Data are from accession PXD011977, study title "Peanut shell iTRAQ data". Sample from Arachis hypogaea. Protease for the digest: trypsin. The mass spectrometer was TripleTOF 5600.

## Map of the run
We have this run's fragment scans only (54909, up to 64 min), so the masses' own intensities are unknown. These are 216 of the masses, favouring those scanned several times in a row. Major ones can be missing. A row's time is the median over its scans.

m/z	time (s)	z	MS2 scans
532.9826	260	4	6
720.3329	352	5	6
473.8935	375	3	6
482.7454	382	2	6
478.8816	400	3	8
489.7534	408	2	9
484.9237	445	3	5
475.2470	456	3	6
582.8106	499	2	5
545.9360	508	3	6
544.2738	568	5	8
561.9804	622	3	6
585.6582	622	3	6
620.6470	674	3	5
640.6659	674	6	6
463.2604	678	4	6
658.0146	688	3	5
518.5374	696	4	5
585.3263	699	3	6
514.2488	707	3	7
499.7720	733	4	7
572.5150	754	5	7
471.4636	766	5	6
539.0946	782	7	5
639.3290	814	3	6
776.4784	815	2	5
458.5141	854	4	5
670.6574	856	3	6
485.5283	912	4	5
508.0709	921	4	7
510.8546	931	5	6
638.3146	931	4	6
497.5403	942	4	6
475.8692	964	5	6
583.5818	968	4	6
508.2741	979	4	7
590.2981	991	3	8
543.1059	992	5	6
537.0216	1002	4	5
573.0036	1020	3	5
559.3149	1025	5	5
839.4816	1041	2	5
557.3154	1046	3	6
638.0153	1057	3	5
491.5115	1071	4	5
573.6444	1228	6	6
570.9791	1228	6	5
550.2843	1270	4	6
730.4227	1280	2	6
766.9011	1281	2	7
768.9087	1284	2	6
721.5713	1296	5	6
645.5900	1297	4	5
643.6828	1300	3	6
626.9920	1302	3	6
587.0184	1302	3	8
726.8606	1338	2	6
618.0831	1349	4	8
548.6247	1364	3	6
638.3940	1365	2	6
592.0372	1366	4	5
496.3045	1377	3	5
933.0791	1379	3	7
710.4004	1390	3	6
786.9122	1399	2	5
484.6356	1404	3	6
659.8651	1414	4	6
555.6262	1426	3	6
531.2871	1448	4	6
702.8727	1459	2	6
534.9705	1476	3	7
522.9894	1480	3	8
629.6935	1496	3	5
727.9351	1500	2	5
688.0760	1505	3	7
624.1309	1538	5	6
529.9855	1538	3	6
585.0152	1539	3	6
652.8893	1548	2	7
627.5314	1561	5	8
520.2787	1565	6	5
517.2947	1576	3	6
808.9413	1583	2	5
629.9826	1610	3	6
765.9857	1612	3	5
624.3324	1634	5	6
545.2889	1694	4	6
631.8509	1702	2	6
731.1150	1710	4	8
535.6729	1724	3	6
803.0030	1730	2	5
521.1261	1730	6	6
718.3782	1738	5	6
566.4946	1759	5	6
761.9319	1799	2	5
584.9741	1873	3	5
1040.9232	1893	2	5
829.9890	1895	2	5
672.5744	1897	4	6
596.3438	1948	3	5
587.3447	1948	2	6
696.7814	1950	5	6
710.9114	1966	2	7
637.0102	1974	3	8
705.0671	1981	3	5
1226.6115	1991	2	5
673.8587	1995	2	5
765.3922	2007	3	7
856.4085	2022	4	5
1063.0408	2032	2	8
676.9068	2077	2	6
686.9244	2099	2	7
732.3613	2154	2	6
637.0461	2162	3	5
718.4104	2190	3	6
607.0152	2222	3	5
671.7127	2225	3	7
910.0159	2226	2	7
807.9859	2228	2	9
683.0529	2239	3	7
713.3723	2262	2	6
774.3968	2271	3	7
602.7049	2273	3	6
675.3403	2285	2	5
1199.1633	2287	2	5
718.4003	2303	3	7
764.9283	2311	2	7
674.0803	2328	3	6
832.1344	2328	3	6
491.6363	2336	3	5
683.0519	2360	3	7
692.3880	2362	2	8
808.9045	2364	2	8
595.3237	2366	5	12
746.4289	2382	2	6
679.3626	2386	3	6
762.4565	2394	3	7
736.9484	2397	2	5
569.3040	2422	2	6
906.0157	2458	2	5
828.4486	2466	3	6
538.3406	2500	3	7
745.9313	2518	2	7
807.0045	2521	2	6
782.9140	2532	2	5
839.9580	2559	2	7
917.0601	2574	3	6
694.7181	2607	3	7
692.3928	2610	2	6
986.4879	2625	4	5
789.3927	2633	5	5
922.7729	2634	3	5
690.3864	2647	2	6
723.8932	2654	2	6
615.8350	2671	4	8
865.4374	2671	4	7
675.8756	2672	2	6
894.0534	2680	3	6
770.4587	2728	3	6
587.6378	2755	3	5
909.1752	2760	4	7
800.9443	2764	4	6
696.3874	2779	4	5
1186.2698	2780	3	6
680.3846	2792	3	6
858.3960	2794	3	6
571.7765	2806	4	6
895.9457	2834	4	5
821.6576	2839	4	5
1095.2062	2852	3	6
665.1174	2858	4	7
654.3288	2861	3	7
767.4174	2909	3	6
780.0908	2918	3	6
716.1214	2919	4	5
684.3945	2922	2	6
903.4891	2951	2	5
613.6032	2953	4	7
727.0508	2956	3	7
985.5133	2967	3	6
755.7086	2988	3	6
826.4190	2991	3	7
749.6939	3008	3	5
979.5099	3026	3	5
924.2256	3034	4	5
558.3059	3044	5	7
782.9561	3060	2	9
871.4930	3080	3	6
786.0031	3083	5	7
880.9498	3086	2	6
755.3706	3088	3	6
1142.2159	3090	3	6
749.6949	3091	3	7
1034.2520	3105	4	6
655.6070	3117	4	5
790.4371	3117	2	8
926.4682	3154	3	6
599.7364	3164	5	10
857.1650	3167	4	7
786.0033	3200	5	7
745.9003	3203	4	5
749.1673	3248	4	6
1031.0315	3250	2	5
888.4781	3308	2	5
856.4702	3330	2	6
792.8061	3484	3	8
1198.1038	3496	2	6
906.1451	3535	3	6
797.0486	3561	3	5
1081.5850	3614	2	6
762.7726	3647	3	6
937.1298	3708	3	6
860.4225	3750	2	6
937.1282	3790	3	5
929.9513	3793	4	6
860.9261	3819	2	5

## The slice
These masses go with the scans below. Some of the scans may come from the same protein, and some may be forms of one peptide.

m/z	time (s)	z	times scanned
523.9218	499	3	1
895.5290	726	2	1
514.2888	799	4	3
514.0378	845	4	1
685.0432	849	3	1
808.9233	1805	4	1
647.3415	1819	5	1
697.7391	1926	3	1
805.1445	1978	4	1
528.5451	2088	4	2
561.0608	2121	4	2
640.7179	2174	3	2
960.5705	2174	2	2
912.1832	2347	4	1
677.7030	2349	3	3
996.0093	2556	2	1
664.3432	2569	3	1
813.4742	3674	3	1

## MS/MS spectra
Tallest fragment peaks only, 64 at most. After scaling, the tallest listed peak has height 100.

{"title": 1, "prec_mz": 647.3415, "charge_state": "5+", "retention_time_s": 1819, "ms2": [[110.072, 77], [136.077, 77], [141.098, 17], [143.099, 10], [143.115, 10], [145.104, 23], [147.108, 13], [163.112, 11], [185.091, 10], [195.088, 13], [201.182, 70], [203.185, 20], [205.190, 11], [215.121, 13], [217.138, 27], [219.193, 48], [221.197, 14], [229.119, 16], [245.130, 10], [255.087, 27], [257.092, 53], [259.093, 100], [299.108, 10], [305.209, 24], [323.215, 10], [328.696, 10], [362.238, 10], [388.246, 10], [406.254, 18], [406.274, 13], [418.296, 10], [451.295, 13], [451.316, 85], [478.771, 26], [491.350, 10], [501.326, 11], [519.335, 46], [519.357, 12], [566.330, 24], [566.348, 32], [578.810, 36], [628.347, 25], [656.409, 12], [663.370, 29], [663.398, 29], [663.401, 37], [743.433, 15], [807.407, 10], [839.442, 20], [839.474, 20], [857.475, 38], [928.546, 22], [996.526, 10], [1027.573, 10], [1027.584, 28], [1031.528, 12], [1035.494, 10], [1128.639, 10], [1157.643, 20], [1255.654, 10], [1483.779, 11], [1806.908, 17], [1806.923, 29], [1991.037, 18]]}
Hits:
* (+304.21)-TLHSNVAEVVEEHGIAAYPFTPDK(+304.21) [0.99]
Labelled peaks:
| m/z | ion |
|---|---|
| 110.072 | H immonium |
| 136.077 | Y immonium |
| 195.088 | HG internal |
| 229.119 | EV internal |
| 259.093 | EE internal |
| 305.209 | whole tag |
| 406.254 | b1 |
| 451.316 | y1 |
| 478.771 | b6(2+) |
| 491.350 | a2 |
| 501.326 | b2-18 |
| 519.335 | b2 |
| 566.348 | y2 |
| 578.810 | b8(2+) |
| 628.347 | b9(2+) |
| 656.409 | b3 |
| 663.398 | y3 |
| 743.433 | b4 |
| 839.474 | b5-18 |
| 857.475 | b5 |
| 1027.584 | b7 |
| 1031.528 | b17(2+) |
| 1483.779 | b11 |
| 1806.923 | b14 |
| 1991.037 | b16 |

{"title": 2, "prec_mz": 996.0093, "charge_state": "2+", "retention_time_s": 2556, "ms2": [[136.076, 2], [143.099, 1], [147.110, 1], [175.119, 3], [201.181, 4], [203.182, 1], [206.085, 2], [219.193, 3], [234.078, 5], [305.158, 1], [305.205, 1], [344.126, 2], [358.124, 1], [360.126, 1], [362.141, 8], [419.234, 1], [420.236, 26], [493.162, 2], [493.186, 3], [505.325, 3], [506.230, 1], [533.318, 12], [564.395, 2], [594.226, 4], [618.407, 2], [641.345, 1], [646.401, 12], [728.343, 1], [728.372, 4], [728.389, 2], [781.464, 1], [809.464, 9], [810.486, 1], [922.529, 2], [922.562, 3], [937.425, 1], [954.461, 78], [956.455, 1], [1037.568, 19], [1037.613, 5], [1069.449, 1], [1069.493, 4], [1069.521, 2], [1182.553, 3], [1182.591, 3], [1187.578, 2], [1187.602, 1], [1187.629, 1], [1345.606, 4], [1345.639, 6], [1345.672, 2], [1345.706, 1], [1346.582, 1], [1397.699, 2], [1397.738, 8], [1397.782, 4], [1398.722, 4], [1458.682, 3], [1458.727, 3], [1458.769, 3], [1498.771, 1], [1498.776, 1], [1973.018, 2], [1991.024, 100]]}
Hits:
* (+304.21)-DLLYIDPESGYVFR [0.99]
Labelled peaks:
| m/z | ion |
|---|---|
| 136.076 | Y immonium |
| 175.119 | y1 |
| 305.158 | y2-17 |
| 420.236 | b1 |
| 505.325 | a2 |
| 533.318 | b2 |
| 618.407 | a3 |
| 641.345 | y5 |
| 646.401 | b3 |
| 728.372 | y6 |
| 809.464 | b4 |
| 922.562 | b5 |
| 937.425 | y8-17 |
| 954.461 | y8 |
| 1037.568 | b6 |
| 1069.493 | y9 |
| 1182.591 | y10 |
| 1345.639 | y11 |
| 1458.727 | y12 |

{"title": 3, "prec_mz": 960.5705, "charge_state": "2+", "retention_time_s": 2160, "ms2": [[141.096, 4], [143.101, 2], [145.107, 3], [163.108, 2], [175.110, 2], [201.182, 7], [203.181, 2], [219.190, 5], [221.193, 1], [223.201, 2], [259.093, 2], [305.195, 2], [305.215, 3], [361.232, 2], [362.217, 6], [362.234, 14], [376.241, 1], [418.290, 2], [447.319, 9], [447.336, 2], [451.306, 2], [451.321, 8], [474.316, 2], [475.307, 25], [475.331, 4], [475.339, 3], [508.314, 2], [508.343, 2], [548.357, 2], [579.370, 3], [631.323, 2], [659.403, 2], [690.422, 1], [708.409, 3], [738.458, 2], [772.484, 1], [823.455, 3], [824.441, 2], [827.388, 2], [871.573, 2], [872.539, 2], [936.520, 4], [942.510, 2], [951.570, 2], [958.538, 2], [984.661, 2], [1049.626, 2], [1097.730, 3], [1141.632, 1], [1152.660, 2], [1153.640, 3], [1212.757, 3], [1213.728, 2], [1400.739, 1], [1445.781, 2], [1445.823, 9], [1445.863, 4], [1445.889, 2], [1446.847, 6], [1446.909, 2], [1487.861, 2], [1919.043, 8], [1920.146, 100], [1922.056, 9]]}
Hits:
* (+304.21)-GIPSLVLLDEAGK(+304.21) [0.99]
Labelled peaks:
| m/z | ion |
|---|---|
| 305.215 | whole tag |
| 362.234 | b1 |
| 447.319 | a2 |
| 451.321 | y1 |
| 508.343 | y2 |
| 579.370 | y3 |
| 659.403 | b4 |
| 690.422 | y4-18 |
| 708.409 | y4 |
| 772.484 | b5 |
| 823.455 | y5 |
| 871.573 | b6 |
| 936.520 | y6 |
| 951.570 | precursor-18(2+) |
| 984.661 | b7 |
| 1049.626 | y7 |
| 1097.730 | b8 |
| 1212.757 | b9 |
| 1445.863 | y11 |

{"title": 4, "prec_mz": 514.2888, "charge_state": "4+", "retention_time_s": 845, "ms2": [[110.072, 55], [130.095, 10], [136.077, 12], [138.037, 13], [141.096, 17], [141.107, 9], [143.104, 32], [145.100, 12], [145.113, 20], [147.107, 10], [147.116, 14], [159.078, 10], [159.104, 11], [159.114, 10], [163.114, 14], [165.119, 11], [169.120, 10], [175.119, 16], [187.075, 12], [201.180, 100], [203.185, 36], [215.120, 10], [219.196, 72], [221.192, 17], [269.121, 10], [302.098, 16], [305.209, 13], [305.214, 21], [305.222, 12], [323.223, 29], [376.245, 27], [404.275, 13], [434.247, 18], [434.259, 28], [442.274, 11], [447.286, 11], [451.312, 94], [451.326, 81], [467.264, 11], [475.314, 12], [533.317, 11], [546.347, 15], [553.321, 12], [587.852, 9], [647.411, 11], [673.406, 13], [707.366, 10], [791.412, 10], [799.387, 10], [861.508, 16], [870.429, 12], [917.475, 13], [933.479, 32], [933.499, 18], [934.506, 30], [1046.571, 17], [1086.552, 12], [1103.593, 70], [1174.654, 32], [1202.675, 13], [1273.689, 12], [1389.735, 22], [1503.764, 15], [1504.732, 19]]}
Hits:
* (+304.21)-EVREDLGVADDVK(+304.21) selected as M+1 [0.99]
Labelled peaks:
| m/z | ion |
|---|---|
| 302.098 | ADD internal |
| 305.209 | whole tag |
| 434.259 | b1 |
| 451.312 | y1 |
| 467.264 | y6-17(2+) |
| 533.317 | b2 |
| 647.411 | y3-18 |
| 933.499 | b5 |
| 934.506 | b5+i |
| 1046.571 | b6 |
| 1086.552 | b7-17 |
| 1103.593 | b7 |
| 1202.675 | b8 |
| 1273.689 | b9 |
| 1503.764 | b11 |

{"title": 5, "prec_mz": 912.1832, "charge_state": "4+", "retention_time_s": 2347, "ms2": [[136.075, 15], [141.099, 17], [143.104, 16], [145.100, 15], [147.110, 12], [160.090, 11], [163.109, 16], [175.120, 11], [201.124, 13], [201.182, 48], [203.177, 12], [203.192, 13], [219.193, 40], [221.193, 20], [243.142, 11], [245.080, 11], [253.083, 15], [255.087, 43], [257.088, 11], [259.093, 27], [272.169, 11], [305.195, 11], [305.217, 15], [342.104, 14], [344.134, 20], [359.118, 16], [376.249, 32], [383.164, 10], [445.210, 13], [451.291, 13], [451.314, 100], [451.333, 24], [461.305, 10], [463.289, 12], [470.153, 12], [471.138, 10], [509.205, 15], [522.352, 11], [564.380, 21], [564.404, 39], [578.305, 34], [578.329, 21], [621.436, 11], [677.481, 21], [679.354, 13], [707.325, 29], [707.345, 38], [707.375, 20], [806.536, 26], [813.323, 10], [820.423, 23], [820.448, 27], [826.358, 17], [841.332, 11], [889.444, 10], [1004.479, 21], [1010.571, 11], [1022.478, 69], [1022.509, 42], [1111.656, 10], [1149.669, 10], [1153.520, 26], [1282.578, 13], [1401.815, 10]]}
Hits:
* (+304.21)-ASDELSDM(+15.99)QTNGVNNDEVEQDDLELLK(+304.21) [0.90]
Labelled peaks:
| m/z | ion |
|---|---|
| 359.118 | NDE internal |
| 376.249 | b1 |
| 451.314 | y1 |
| 463.289 | b2 |
| 564.404 | y2 |
| 578.305 | b3 |
| 677.481 | y3 |
| 679.354 | a4 |
| 707.345 | b4 |
| 806.536 | y4 |
| 820.423 | b5 |
| 889.444 | b6-18 |
| 1004.479 | b7-18 |
| 1022.509 | b7 |
| 1149.669 | y7 |

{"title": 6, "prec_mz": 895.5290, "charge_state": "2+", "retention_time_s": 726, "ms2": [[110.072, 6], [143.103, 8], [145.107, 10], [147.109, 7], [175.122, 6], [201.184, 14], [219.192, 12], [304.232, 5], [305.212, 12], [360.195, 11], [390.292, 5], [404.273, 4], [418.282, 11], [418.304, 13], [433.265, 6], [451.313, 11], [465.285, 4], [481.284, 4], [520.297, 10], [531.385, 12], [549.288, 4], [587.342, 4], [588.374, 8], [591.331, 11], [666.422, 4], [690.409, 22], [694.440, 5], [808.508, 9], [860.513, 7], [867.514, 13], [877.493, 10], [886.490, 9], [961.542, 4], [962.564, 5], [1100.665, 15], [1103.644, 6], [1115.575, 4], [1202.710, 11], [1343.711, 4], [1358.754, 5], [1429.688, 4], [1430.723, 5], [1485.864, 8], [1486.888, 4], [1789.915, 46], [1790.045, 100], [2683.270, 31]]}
Hits:
* (+304.21)-GASAVGLTAAVHK(+304.21) [0.99]
Labelled peaks:
| m/z | ion |
|---|---|
| 110.072 | H immonium |
| 305.212 | whole tag |
| 433.265 | b2 |
| 451.313 | y1 |
| 520.297 | b3 |
| 588.374 | y2 |
| 591.331 | b4 |
| 690.409 | b5 |
| 860.513 | b7 |
| 961.542 | b8 |
| 1100.665 | y8 |
| 1103.644 | b10 |
| 1202.710 | b11 |

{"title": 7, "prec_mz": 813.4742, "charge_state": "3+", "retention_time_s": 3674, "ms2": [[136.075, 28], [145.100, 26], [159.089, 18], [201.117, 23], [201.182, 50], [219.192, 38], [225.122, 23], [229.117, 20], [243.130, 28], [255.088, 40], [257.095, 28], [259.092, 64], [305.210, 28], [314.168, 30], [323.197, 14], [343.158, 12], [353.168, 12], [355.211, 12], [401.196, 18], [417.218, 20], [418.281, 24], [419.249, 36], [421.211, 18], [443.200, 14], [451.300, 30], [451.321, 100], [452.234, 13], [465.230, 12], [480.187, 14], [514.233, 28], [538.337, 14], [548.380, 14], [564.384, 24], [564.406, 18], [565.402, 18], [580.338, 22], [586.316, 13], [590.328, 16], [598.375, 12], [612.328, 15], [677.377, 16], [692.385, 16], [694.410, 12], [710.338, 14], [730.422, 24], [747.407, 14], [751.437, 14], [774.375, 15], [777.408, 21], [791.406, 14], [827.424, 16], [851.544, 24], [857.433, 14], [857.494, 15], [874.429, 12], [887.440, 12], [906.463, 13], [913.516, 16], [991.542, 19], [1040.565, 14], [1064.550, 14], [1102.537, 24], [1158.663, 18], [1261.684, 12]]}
Hits: unassigned

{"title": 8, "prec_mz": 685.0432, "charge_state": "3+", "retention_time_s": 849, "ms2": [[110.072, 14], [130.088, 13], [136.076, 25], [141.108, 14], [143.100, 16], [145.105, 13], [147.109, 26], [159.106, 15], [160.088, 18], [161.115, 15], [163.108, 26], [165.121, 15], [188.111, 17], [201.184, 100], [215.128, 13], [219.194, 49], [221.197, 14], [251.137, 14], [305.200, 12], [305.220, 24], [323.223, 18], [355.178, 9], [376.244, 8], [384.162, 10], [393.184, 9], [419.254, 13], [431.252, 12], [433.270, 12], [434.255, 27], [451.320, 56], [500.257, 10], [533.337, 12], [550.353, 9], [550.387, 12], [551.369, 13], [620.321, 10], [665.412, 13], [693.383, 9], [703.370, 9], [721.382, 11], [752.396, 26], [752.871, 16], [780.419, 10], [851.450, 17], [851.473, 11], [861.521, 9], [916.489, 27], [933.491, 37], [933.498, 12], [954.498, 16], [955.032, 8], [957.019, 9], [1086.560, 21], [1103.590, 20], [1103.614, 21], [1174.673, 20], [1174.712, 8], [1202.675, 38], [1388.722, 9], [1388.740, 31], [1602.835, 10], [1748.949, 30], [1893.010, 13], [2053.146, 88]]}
Hits:
* (+304.21)-EVREDLGVADDVK(+304.21) [0.99]
Labelled peaks:
| m/z | ion |
|---|---|
| 434.255 | b1 |
| 451.320 | y1 |
| 550.387 | y2 |
| 665.412 | y3 |
| 752.396 | b11(2+) |
| 851.473 | y5 |
| 933.491 | b5 |
| 1086.560 | b7-17 |
| 1103.590 | b7 |
| 1103.614 | y8-17 |
| 1174.673 | a8 |
| 1202.675 | b8 |
| 1388.740 | b10 |
| 1602.835 | b12 |
| 2053.146 | precursor |

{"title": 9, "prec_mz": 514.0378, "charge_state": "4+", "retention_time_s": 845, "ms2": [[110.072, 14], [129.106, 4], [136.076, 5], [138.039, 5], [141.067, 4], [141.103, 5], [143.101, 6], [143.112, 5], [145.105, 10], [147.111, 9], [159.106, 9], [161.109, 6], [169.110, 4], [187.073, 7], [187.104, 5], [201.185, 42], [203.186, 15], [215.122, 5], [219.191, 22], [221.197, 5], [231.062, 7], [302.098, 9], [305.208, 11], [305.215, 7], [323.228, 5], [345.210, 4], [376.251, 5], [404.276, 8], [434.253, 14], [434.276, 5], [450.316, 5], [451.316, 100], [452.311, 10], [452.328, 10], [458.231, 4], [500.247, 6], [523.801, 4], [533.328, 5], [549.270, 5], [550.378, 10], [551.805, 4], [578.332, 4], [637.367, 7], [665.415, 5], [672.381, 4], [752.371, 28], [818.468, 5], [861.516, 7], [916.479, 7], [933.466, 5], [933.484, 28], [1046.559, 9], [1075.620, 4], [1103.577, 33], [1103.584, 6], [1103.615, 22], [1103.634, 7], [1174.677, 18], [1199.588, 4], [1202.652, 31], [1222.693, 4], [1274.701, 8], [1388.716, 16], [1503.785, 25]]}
The same neutral mass as scan 8, in a different charge state and at about the same time. Shared peaks include that scan's b1, b5, b7, b8, b10, y1, y2 and y3.
Hits:
* (+304.21)-EVREDLGVADDVK(+304.21) [0.99]
Labelled peaks:
| m/z | ion |
|---|---|
| 231.062 | DD internal |
| 302.098 | ADD internal |
| 345.210 | b3(2+) |
| 434.253 | b1 |
| 451.316 | y1 |
| 500.247 | VRED internal |
| 523.801 | b6(2+) |
| 533.328 | b2 |
| 550.378 | y2 |
| 637.367 | b9(2+) |
| 665.415 | y3 |
| 752.371 | b11(2+) |
| 818.468 | b4 |
| 916.479 | b5-17 |
| 933.484 | b5 |
| 1046.559 | b6 |
| 1103.615 | b7 |
| 1103.634 | y8-17 |
| 1202.652 | b8 |
| 1388.716 | b10 |
| 1503.785 | b11 |

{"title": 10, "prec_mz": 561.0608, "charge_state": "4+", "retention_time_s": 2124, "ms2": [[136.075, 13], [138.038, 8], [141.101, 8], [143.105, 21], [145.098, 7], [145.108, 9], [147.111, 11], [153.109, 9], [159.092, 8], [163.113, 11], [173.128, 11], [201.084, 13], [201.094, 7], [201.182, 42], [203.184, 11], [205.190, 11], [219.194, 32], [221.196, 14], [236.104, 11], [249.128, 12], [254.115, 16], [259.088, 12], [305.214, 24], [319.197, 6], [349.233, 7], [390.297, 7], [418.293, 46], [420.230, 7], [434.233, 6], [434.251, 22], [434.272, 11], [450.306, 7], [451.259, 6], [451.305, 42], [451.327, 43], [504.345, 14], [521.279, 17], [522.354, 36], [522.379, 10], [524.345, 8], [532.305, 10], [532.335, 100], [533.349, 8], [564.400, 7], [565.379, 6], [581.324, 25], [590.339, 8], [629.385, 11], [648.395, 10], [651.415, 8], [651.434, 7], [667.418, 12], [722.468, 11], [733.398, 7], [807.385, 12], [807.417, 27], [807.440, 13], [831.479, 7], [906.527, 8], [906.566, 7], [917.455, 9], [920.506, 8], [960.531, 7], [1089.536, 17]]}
Hits:
* (+304.21)-LNPMAEEFVPSSLAK(+304.21) [0.99]
Labelled peaks:
| m/z | ion |
|---|---|
| 305.214 | whole tag |
| 390.297 | a1 |
| 418.293 | b1 |
| 451.327 | y1 |
| 504.345 | a2 |
| 522.354 | y2 |
| 532.335 | b2 |
| 629.385 | b3 |
| 722.468 | y4 |
| 831.479 | b5 |
| 906.566 | y6 |
| 960.531 | b6 |
| 1089.536 | b7 |

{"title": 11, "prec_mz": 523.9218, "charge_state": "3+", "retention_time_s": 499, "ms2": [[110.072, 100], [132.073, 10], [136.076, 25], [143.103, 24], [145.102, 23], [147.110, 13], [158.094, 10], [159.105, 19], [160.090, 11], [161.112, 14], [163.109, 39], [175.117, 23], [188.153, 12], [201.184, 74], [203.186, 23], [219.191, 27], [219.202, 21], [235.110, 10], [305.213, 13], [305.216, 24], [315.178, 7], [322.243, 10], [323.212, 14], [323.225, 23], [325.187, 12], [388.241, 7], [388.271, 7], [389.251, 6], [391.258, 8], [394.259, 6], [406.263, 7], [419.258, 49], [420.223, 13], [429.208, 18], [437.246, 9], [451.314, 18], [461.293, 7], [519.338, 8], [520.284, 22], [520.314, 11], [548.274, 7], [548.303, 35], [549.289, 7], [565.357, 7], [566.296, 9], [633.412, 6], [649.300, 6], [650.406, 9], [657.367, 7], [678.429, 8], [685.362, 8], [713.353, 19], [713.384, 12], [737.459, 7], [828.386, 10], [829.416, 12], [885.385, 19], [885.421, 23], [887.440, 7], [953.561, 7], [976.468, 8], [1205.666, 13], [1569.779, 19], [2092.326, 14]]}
Hits:
* (+304.21)-NEHGDFEYVR [0.99]
Labelled peaks:
| m/z | ion |
|---|---|
| 110.072 | H immonium |
| 136.076 | Y immonium |
| 158.094 | y1-17 |
| 175.117 | y1 |
| 305.213 | whole tag |
| 391.258 | a1 |
| 419.258 | b1 |
| 420.223 | y3-17 |
| 429.208 | b5(2+) |
| 437.246 | y3 |
| 548.274 | y4-18 |
| 548.303 | b2 |
| 566.296 | y4 |
| 657.367 | a3 |
| 685.362 | b3 |
| 713.353 | y5 |
| 828.386 | y6 |
| 885.421 | y7 |

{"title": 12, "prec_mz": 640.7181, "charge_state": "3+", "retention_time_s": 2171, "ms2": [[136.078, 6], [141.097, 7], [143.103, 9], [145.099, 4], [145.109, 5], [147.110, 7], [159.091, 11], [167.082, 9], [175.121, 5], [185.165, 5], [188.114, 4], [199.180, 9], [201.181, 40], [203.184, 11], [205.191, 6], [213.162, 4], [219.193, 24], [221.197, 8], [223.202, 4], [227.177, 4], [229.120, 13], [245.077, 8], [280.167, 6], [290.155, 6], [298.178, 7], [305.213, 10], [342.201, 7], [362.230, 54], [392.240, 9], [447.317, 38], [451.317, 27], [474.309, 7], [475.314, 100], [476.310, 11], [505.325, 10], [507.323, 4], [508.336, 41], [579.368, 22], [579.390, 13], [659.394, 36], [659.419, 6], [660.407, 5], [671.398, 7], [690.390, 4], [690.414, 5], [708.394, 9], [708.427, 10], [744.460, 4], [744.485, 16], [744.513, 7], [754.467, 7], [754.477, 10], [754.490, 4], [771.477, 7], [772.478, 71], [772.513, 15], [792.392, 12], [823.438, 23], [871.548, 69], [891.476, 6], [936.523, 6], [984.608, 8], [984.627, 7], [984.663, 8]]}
Same neutral mass as scan 3, at another charge and at about the same time. The peaks in common include that scan's b1, b4, b5, y1, y2, y3, y5 and y6.
Hits:
* (+304.21)-GIPSLVLLDEAGK(+304.21) [0.99]
Labelled peaks:
| m/z | ion |
|---|---|
| 342.201 | LLD internal |
| 362.230 | b1 |
| 447.317 | a2 |
| 451.317 | y1 |
| 475.314 | b2 |
| 508.336 | y2 |
| 579.368 | y3 |
| 659.394 | b4 |
| 744.485 | a5 |
| 754.477 | b5-18 |
| 772.478 | b5 |
| 823.438 | y5 |
| 871.548 | b6 |
| 936.523 | y6 |
| 984.627 | b7 |

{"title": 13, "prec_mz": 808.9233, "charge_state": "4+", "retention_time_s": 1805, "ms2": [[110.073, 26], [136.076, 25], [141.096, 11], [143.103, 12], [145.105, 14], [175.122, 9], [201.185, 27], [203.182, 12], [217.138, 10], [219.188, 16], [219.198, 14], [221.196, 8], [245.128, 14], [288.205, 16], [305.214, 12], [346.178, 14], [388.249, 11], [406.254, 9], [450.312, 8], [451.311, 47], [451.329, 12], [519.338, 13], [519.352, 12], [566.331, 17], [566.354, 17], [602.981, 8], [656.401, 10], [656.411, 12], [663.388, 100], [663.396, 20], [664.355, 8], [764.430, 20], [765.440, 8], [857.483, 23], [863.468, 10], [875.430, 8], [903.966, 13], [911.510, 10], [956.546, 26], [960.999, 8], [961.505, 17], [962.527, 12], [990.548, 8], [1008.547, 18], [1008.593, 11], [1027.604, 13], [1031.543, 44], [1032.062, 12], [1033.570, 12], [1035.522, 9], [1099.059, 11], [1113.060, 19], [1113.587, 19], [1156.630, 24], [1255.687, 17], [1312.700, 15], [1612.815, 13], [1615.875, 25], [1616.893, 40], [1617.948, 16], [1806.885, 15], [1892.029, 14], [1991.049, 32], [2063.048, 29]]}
The same neutral mass as scan 1, at another charge and at about the same time. Shared peaks include scan 1's b2, b3, b5, b16, b17(2+), y1, y2 and y3.
Hits:
* (+304.21)-TLHSNVAEVVEEHGIAAYPFTPDK(+304.21) [0.99]
Labelled peaks:
| m/z | ion |
|---|---|
| 110.073 | H immonium |
| 136.076 | Y immonium |
| 305.214 | whole tag |
| 346.178 | PFT internal |
| 406.254 | b1 |
| 451.311 | y1 |
| 519.338 | b2 |
| 566.354 | y2 |
| 602.981 | b14(3+) |
| 656.401 | b3 |
| 663.396 | y3 |
| 664.355 | b16(3+) |
| 857.483 | b5 |
| 903.966 | b14(2+) |
| 911.510 | y5 |
| 956.546 | b6 |
| 990.548 | y6-18 |
| 1031.543 | b17(2+) |
| 1113.060 | b18(2+) |
| 1156.630 | b8 |
| 1255.687 | b9 |
| 1991.049 | b16 |

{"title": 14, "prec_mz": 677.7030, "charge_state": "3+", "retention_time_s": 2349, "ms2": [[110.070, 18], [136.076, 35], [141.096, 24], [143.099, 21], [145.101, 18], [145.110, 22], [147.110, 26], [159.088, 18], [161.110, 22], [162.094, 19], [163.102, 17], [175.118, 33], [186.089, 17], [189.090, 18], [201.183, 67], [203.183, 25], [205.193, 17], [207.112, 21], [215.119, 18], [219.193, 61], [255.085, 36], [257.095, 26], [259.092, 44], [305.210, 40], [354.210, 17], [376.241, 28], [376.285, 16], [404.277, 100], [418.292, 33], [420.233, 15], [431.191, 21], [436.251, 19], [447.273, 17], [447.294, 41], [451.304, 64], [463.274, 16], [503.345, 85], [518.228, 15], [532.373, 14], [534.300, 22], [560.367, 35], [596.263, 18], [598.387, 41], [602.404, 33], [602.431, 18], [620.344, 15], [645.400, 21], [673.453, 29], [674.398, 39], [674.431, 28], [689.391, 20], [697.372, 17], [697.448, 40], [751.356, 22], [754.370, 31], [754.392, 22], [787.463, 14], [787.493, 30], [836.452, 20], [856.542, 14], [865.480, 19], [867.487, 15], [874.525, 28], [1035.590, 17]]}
Hits:
* (+304.21)-AALNLSGTMLGYYPVR selected as M+1 [0.85]
Labelled peaks:
| m/z | ion |
|---|---|
| 136.076 | Y immonium |
| 175.118 | y1 |
| 305.210 | whole tag |
| 354.210 | y3-17 |
| 376.241 | b1 |
| 532.373 | a3 |
| 534.300 | y4 |
| 560.367 | b3 |
| 697.372 | y5 |
| 754.392 | y6 |
| 787.493 | b5 |
| 874.525 | b6 |

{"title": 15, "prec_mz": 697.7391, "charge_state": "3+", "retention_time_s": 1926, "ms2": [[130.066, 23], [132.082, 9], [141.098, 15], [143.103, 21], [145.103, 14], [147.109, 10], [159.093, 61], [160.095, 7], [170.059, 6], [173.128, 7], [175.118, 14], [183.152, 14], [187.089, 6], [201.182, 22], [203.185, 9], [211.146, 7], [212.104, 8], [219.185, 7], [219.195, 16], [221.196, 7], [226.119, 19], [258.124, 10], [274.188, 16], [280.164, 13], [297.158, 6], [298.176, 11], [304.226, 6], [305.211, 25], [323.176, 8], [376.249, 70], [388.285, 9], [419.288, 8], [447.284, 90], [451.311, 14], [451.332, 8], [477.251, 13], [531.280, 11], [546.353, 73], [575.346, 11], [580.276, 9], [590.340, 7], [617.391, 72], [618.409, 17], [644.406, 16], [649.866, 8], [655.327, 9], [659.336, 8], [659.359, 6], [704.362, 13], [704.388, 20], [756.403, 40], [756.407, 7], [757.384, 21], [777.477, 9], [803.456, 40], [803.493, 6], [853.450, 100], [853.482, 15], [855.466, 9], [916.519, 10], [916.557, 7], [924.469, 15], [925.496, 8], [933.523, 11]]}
Hits:
* (+304.21)-GDINVLLLGDPGTAK(+304.21) [0.90]
Labelled peaks:
| m/z | ion |
|---|---|
| 305.211 | whole tag |
| 451.311 | y1 |
| 590.340 | b3 |
| 704.388 | b4 |
| 777.477 | y5 |
| 803.456 | b5 |
| 916.557 | b6 |
Likely co-fragmented peptide: (+304.21)-AAVAWEPNK(+304.21)PLSIEDVQVAPPQAGEVR (5+), giving y1 175.118, y2 274.188, b2 447.284, b3 546.353, b4 617.391, y7 756.403, y8 853.450

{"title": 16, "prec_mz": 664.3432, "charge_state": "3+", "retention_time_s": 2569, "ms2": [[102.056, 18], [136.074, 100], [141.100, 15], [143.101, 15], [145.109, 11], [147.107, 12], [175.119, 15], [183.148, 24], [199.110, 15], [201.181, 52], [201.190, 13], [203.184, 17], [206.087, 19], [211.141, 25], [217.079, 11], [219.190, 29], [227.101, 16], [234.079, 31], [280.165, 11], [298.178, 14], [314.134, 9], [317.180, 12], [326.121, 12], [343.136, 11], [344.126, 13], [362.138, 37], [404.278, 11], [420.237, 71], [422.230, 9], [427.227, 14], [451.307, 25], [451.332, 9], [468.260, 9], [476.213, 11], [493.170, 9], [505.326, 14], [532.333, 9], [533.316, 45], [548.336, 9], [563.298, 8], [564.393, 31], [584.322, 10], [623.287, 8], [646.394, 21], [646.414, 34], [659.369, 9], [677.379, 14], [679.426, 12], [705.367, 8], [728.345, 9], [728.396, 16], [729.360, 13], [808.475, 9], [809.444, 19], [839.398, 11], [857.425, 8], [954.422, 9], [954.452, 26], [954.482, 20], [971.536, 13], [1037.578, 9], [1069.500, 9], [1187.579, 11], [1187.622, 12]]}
The same neutral mass as scan 2, in a different charge state and at about the same time. Recurring here: scan 2's b1, b2, b3, b6, y1, y8 and y9.
Hits:
* (+304.21)-DLLYIDPESGYVFR [0.99]
Labelled peaks:
| m/z | ion |
|---|---|
| 102.056 | E immonium |
| 136.074 | Y immonium |
| 175.119 | y1 |
| 314.134 | PES internal |
| 420.237 | b1 |
| 505.326 | a2 |
| 533.316 | b2 |
| 584.322 | y4 |
| 646.414 | b3 |
| 839.398 | y7-18 |
| 857.425 | y7 |
| 954.482 | y8 |
| 1037.578 | b6 |
| 1069.500 | y9 |

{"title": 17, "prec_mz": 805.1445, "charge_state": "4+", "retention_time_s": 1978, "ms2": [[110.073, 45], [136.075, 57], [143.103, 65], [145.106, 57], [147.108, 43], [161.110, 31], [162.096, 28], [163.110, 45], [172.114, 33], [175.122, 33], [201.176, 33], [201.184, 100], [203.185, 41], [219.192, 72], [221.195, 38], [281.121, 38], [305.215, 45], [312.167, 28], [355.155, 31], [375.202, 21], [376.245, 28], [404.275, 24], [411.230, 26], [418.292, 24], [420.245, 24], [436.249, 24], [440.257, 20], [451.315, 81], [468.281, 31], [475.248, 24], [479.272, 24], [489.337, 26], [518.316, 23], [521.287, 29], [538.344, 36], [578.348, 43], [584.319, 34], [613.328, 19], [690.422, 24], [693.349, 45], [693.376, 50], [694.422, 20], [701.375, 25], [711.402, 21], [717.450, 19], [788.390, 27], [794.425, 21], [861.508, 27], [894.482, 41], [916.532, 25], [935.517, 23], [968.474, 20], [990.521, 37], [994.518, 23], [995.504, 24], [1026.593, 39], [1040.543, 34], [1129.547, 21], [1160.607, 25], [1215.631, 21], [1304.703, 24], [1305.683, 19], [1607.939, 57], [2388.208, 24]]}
Hits:
* (+304.21)-SSVDIQPEWNM(+15.99)HDQIPFSTFSK(+304.21) [0.90]
Labelled peaks:
| m/z | ion |
|---|---|
| 110.073 | H immonium |
| 451.315 | y1 |
| 479.272 | b2 |
| 538.344 | y2 |
| 578.348 | b3 |
| 693.376 | b4 |
| 1160.607 | b8 |

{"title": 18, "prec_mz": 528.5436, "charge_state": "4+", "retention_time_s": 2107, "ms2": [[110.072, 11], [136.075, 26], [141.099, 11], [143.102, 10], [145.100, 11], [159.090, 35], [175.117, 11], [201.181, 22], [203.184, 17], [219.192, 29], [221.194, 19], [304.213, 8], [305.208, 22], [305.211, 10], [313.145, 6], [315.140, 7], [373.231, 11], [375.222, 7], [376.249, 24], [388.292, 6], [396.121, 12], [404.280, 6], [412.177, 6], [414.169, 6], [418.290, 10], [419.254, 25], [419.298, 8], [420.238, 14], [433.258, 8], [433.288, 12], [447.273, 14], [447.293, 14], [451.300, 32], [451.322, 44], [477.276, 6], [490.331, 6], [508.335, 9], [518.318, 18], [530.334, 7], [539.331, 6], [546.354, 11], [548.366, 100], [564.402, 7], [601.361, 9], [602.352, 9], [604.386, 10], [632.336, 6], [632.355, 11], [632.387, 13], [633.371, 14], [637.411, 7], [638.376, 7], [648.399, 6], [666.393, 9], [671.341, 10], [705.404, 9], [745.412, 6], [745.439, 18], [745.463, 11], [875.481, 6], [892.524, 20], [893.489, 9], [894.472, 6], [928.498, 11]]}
Hits:
* (+304.21)-NVNLFWQDEIPK(+304.21) [0.90]
Labelled peaks:
| m/z | ion |
|---|---|
| 159.090 | W immonium |
| 305.211 | whole tag |
| 419.254 | b1 |
| 451.322 | y1 |
| 490.331 | a2 |
| 518.318 | b2 |
| 548.366 | y2 |
| 632.355 | b3 |
| 745.463 | b4 |
| 875.481 | b5-17 |
| 892.524 | b5 |

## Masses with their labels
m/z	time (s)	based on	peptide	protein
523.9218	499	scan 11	(+304.21)-NEHGDFEYVR	DNA replication licensing factor MCM2 (A0A445EM19)
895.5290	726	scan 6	(+304.21)-GASAVGLTAAVHK(+304.21)	DNA replication licensing factor MCM2 (A0A445EM19)
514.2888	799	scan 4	(+304.21)-EVREDLGVADDVK(+304.21) selected as M+1	L-arabinokinase (A0A445CVT7)
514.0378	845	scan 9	(+304.21)-EVREDLGVADDVK(+304.21)	L-arabinokinase (A0A445CVT7)
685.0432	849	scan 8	(+304.21)-EVREDLGVADDVK(+304.21)	L-arabinokinase (A0A445CVT7)
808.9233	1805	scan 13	(+304.21)-TLHSNVAEVVEEHGIAAYPFTPDK(+304.21)	protein-disulfide reductase (A0A444ZVS4)
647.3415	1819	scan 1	(+304.21)-TLHSNVAEVVEEHGIAAYPFTPDK(+304.21)	protein-disulfide reductase (A0A444ZVS4)
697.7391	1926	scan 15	(+304.21)-GDINVLLLGDPGTAK(+304.21)	DNA replication licensing factor MCM2 (A0A445EM19)
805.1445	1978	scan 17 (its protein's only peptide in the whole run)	(+304.21)-SSVDIQPEWNM(+15.99)HDQIPFSTFSK(+304.21)	Eukaryotic translation initiation factor 3 subunit D (A0A444WYH7) (rests on one peptide)
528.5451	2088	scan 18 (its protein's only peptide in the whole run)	(+304.21)-NVNLFWQDEIPK(+304.21)	Condensin complex subunit 1 C-terminal domain-containing protein (A0A444YNU7) (rests on one peptide)
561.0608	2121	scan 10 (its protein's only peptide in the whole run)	(+304.21)-LNPMAEEFVPSSLAK(+304.21)	RRM domain-containing protein (A0A445CVI8) (rests on one peptide)
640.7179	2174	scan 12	(+304.21)-GIPSLVLLDEAGK(+304.21)	protein-disulfide reductase (A0A444ZVS4)
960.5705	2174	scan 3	(+304.21)-GIPSLVLLDEAGK(+304.21)	protein-disulfide reductase (A0A444ZVS4)
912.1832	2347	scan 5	(+304.21)-ASDELSDM(+15.99)QTNGVNNDEVEQDDLELLK(+304.21)	L-arabinokinase (A0A445CVT7)
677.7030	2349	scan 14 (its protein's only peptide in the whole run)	(+304.21)-AALNLSGTMLGYYPVR selected as M+1	RRM domain-containing protein (A0A445CVI8) (rests on one peptide)
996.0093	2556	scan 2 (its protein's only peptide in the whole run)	(+304.21)-DLLYIDPESGYVFR	MBD domain-containing protein (A0A445D642) (rests on one peptide)
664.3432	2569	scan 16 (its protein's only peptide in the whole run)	(+304.21)-DLLYIDPESGYVFR	MBD domain-containing protein (A0A445D642) (rests on one peptide)
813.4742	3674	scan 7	not assigned	-

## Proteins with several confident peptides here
- Scans 1, 3, 12 and 13: 2 peptides of protein-disulfide reductase (Ahy_B03g062769, A0A444ZVS4). These scans cover residues 117-129 and 290-313 of its 569 residues.
- Scans 4, 5, 8 and 9: 2 peptides of L-arabinokinase (Ahy_A06g030282, A0A445CVT7). These scans cover residues 210-222 and 748-774 of its 989 residues.
- Scans 6, 11 and 15: 3 peptides of DNA replication licensing factor MCM2 (Ahy_A01g001093, A0A445EM19). These scans cover residues 235-244, 542-556 and 577-589 of its 936 residues.
- Scans 10 and 14: 2 peptides of RRM domain-containing protein (Ahy_A06g030198, A0A445CVI8). These scans cover residues 139-153 and 268-283 of its 399 residues.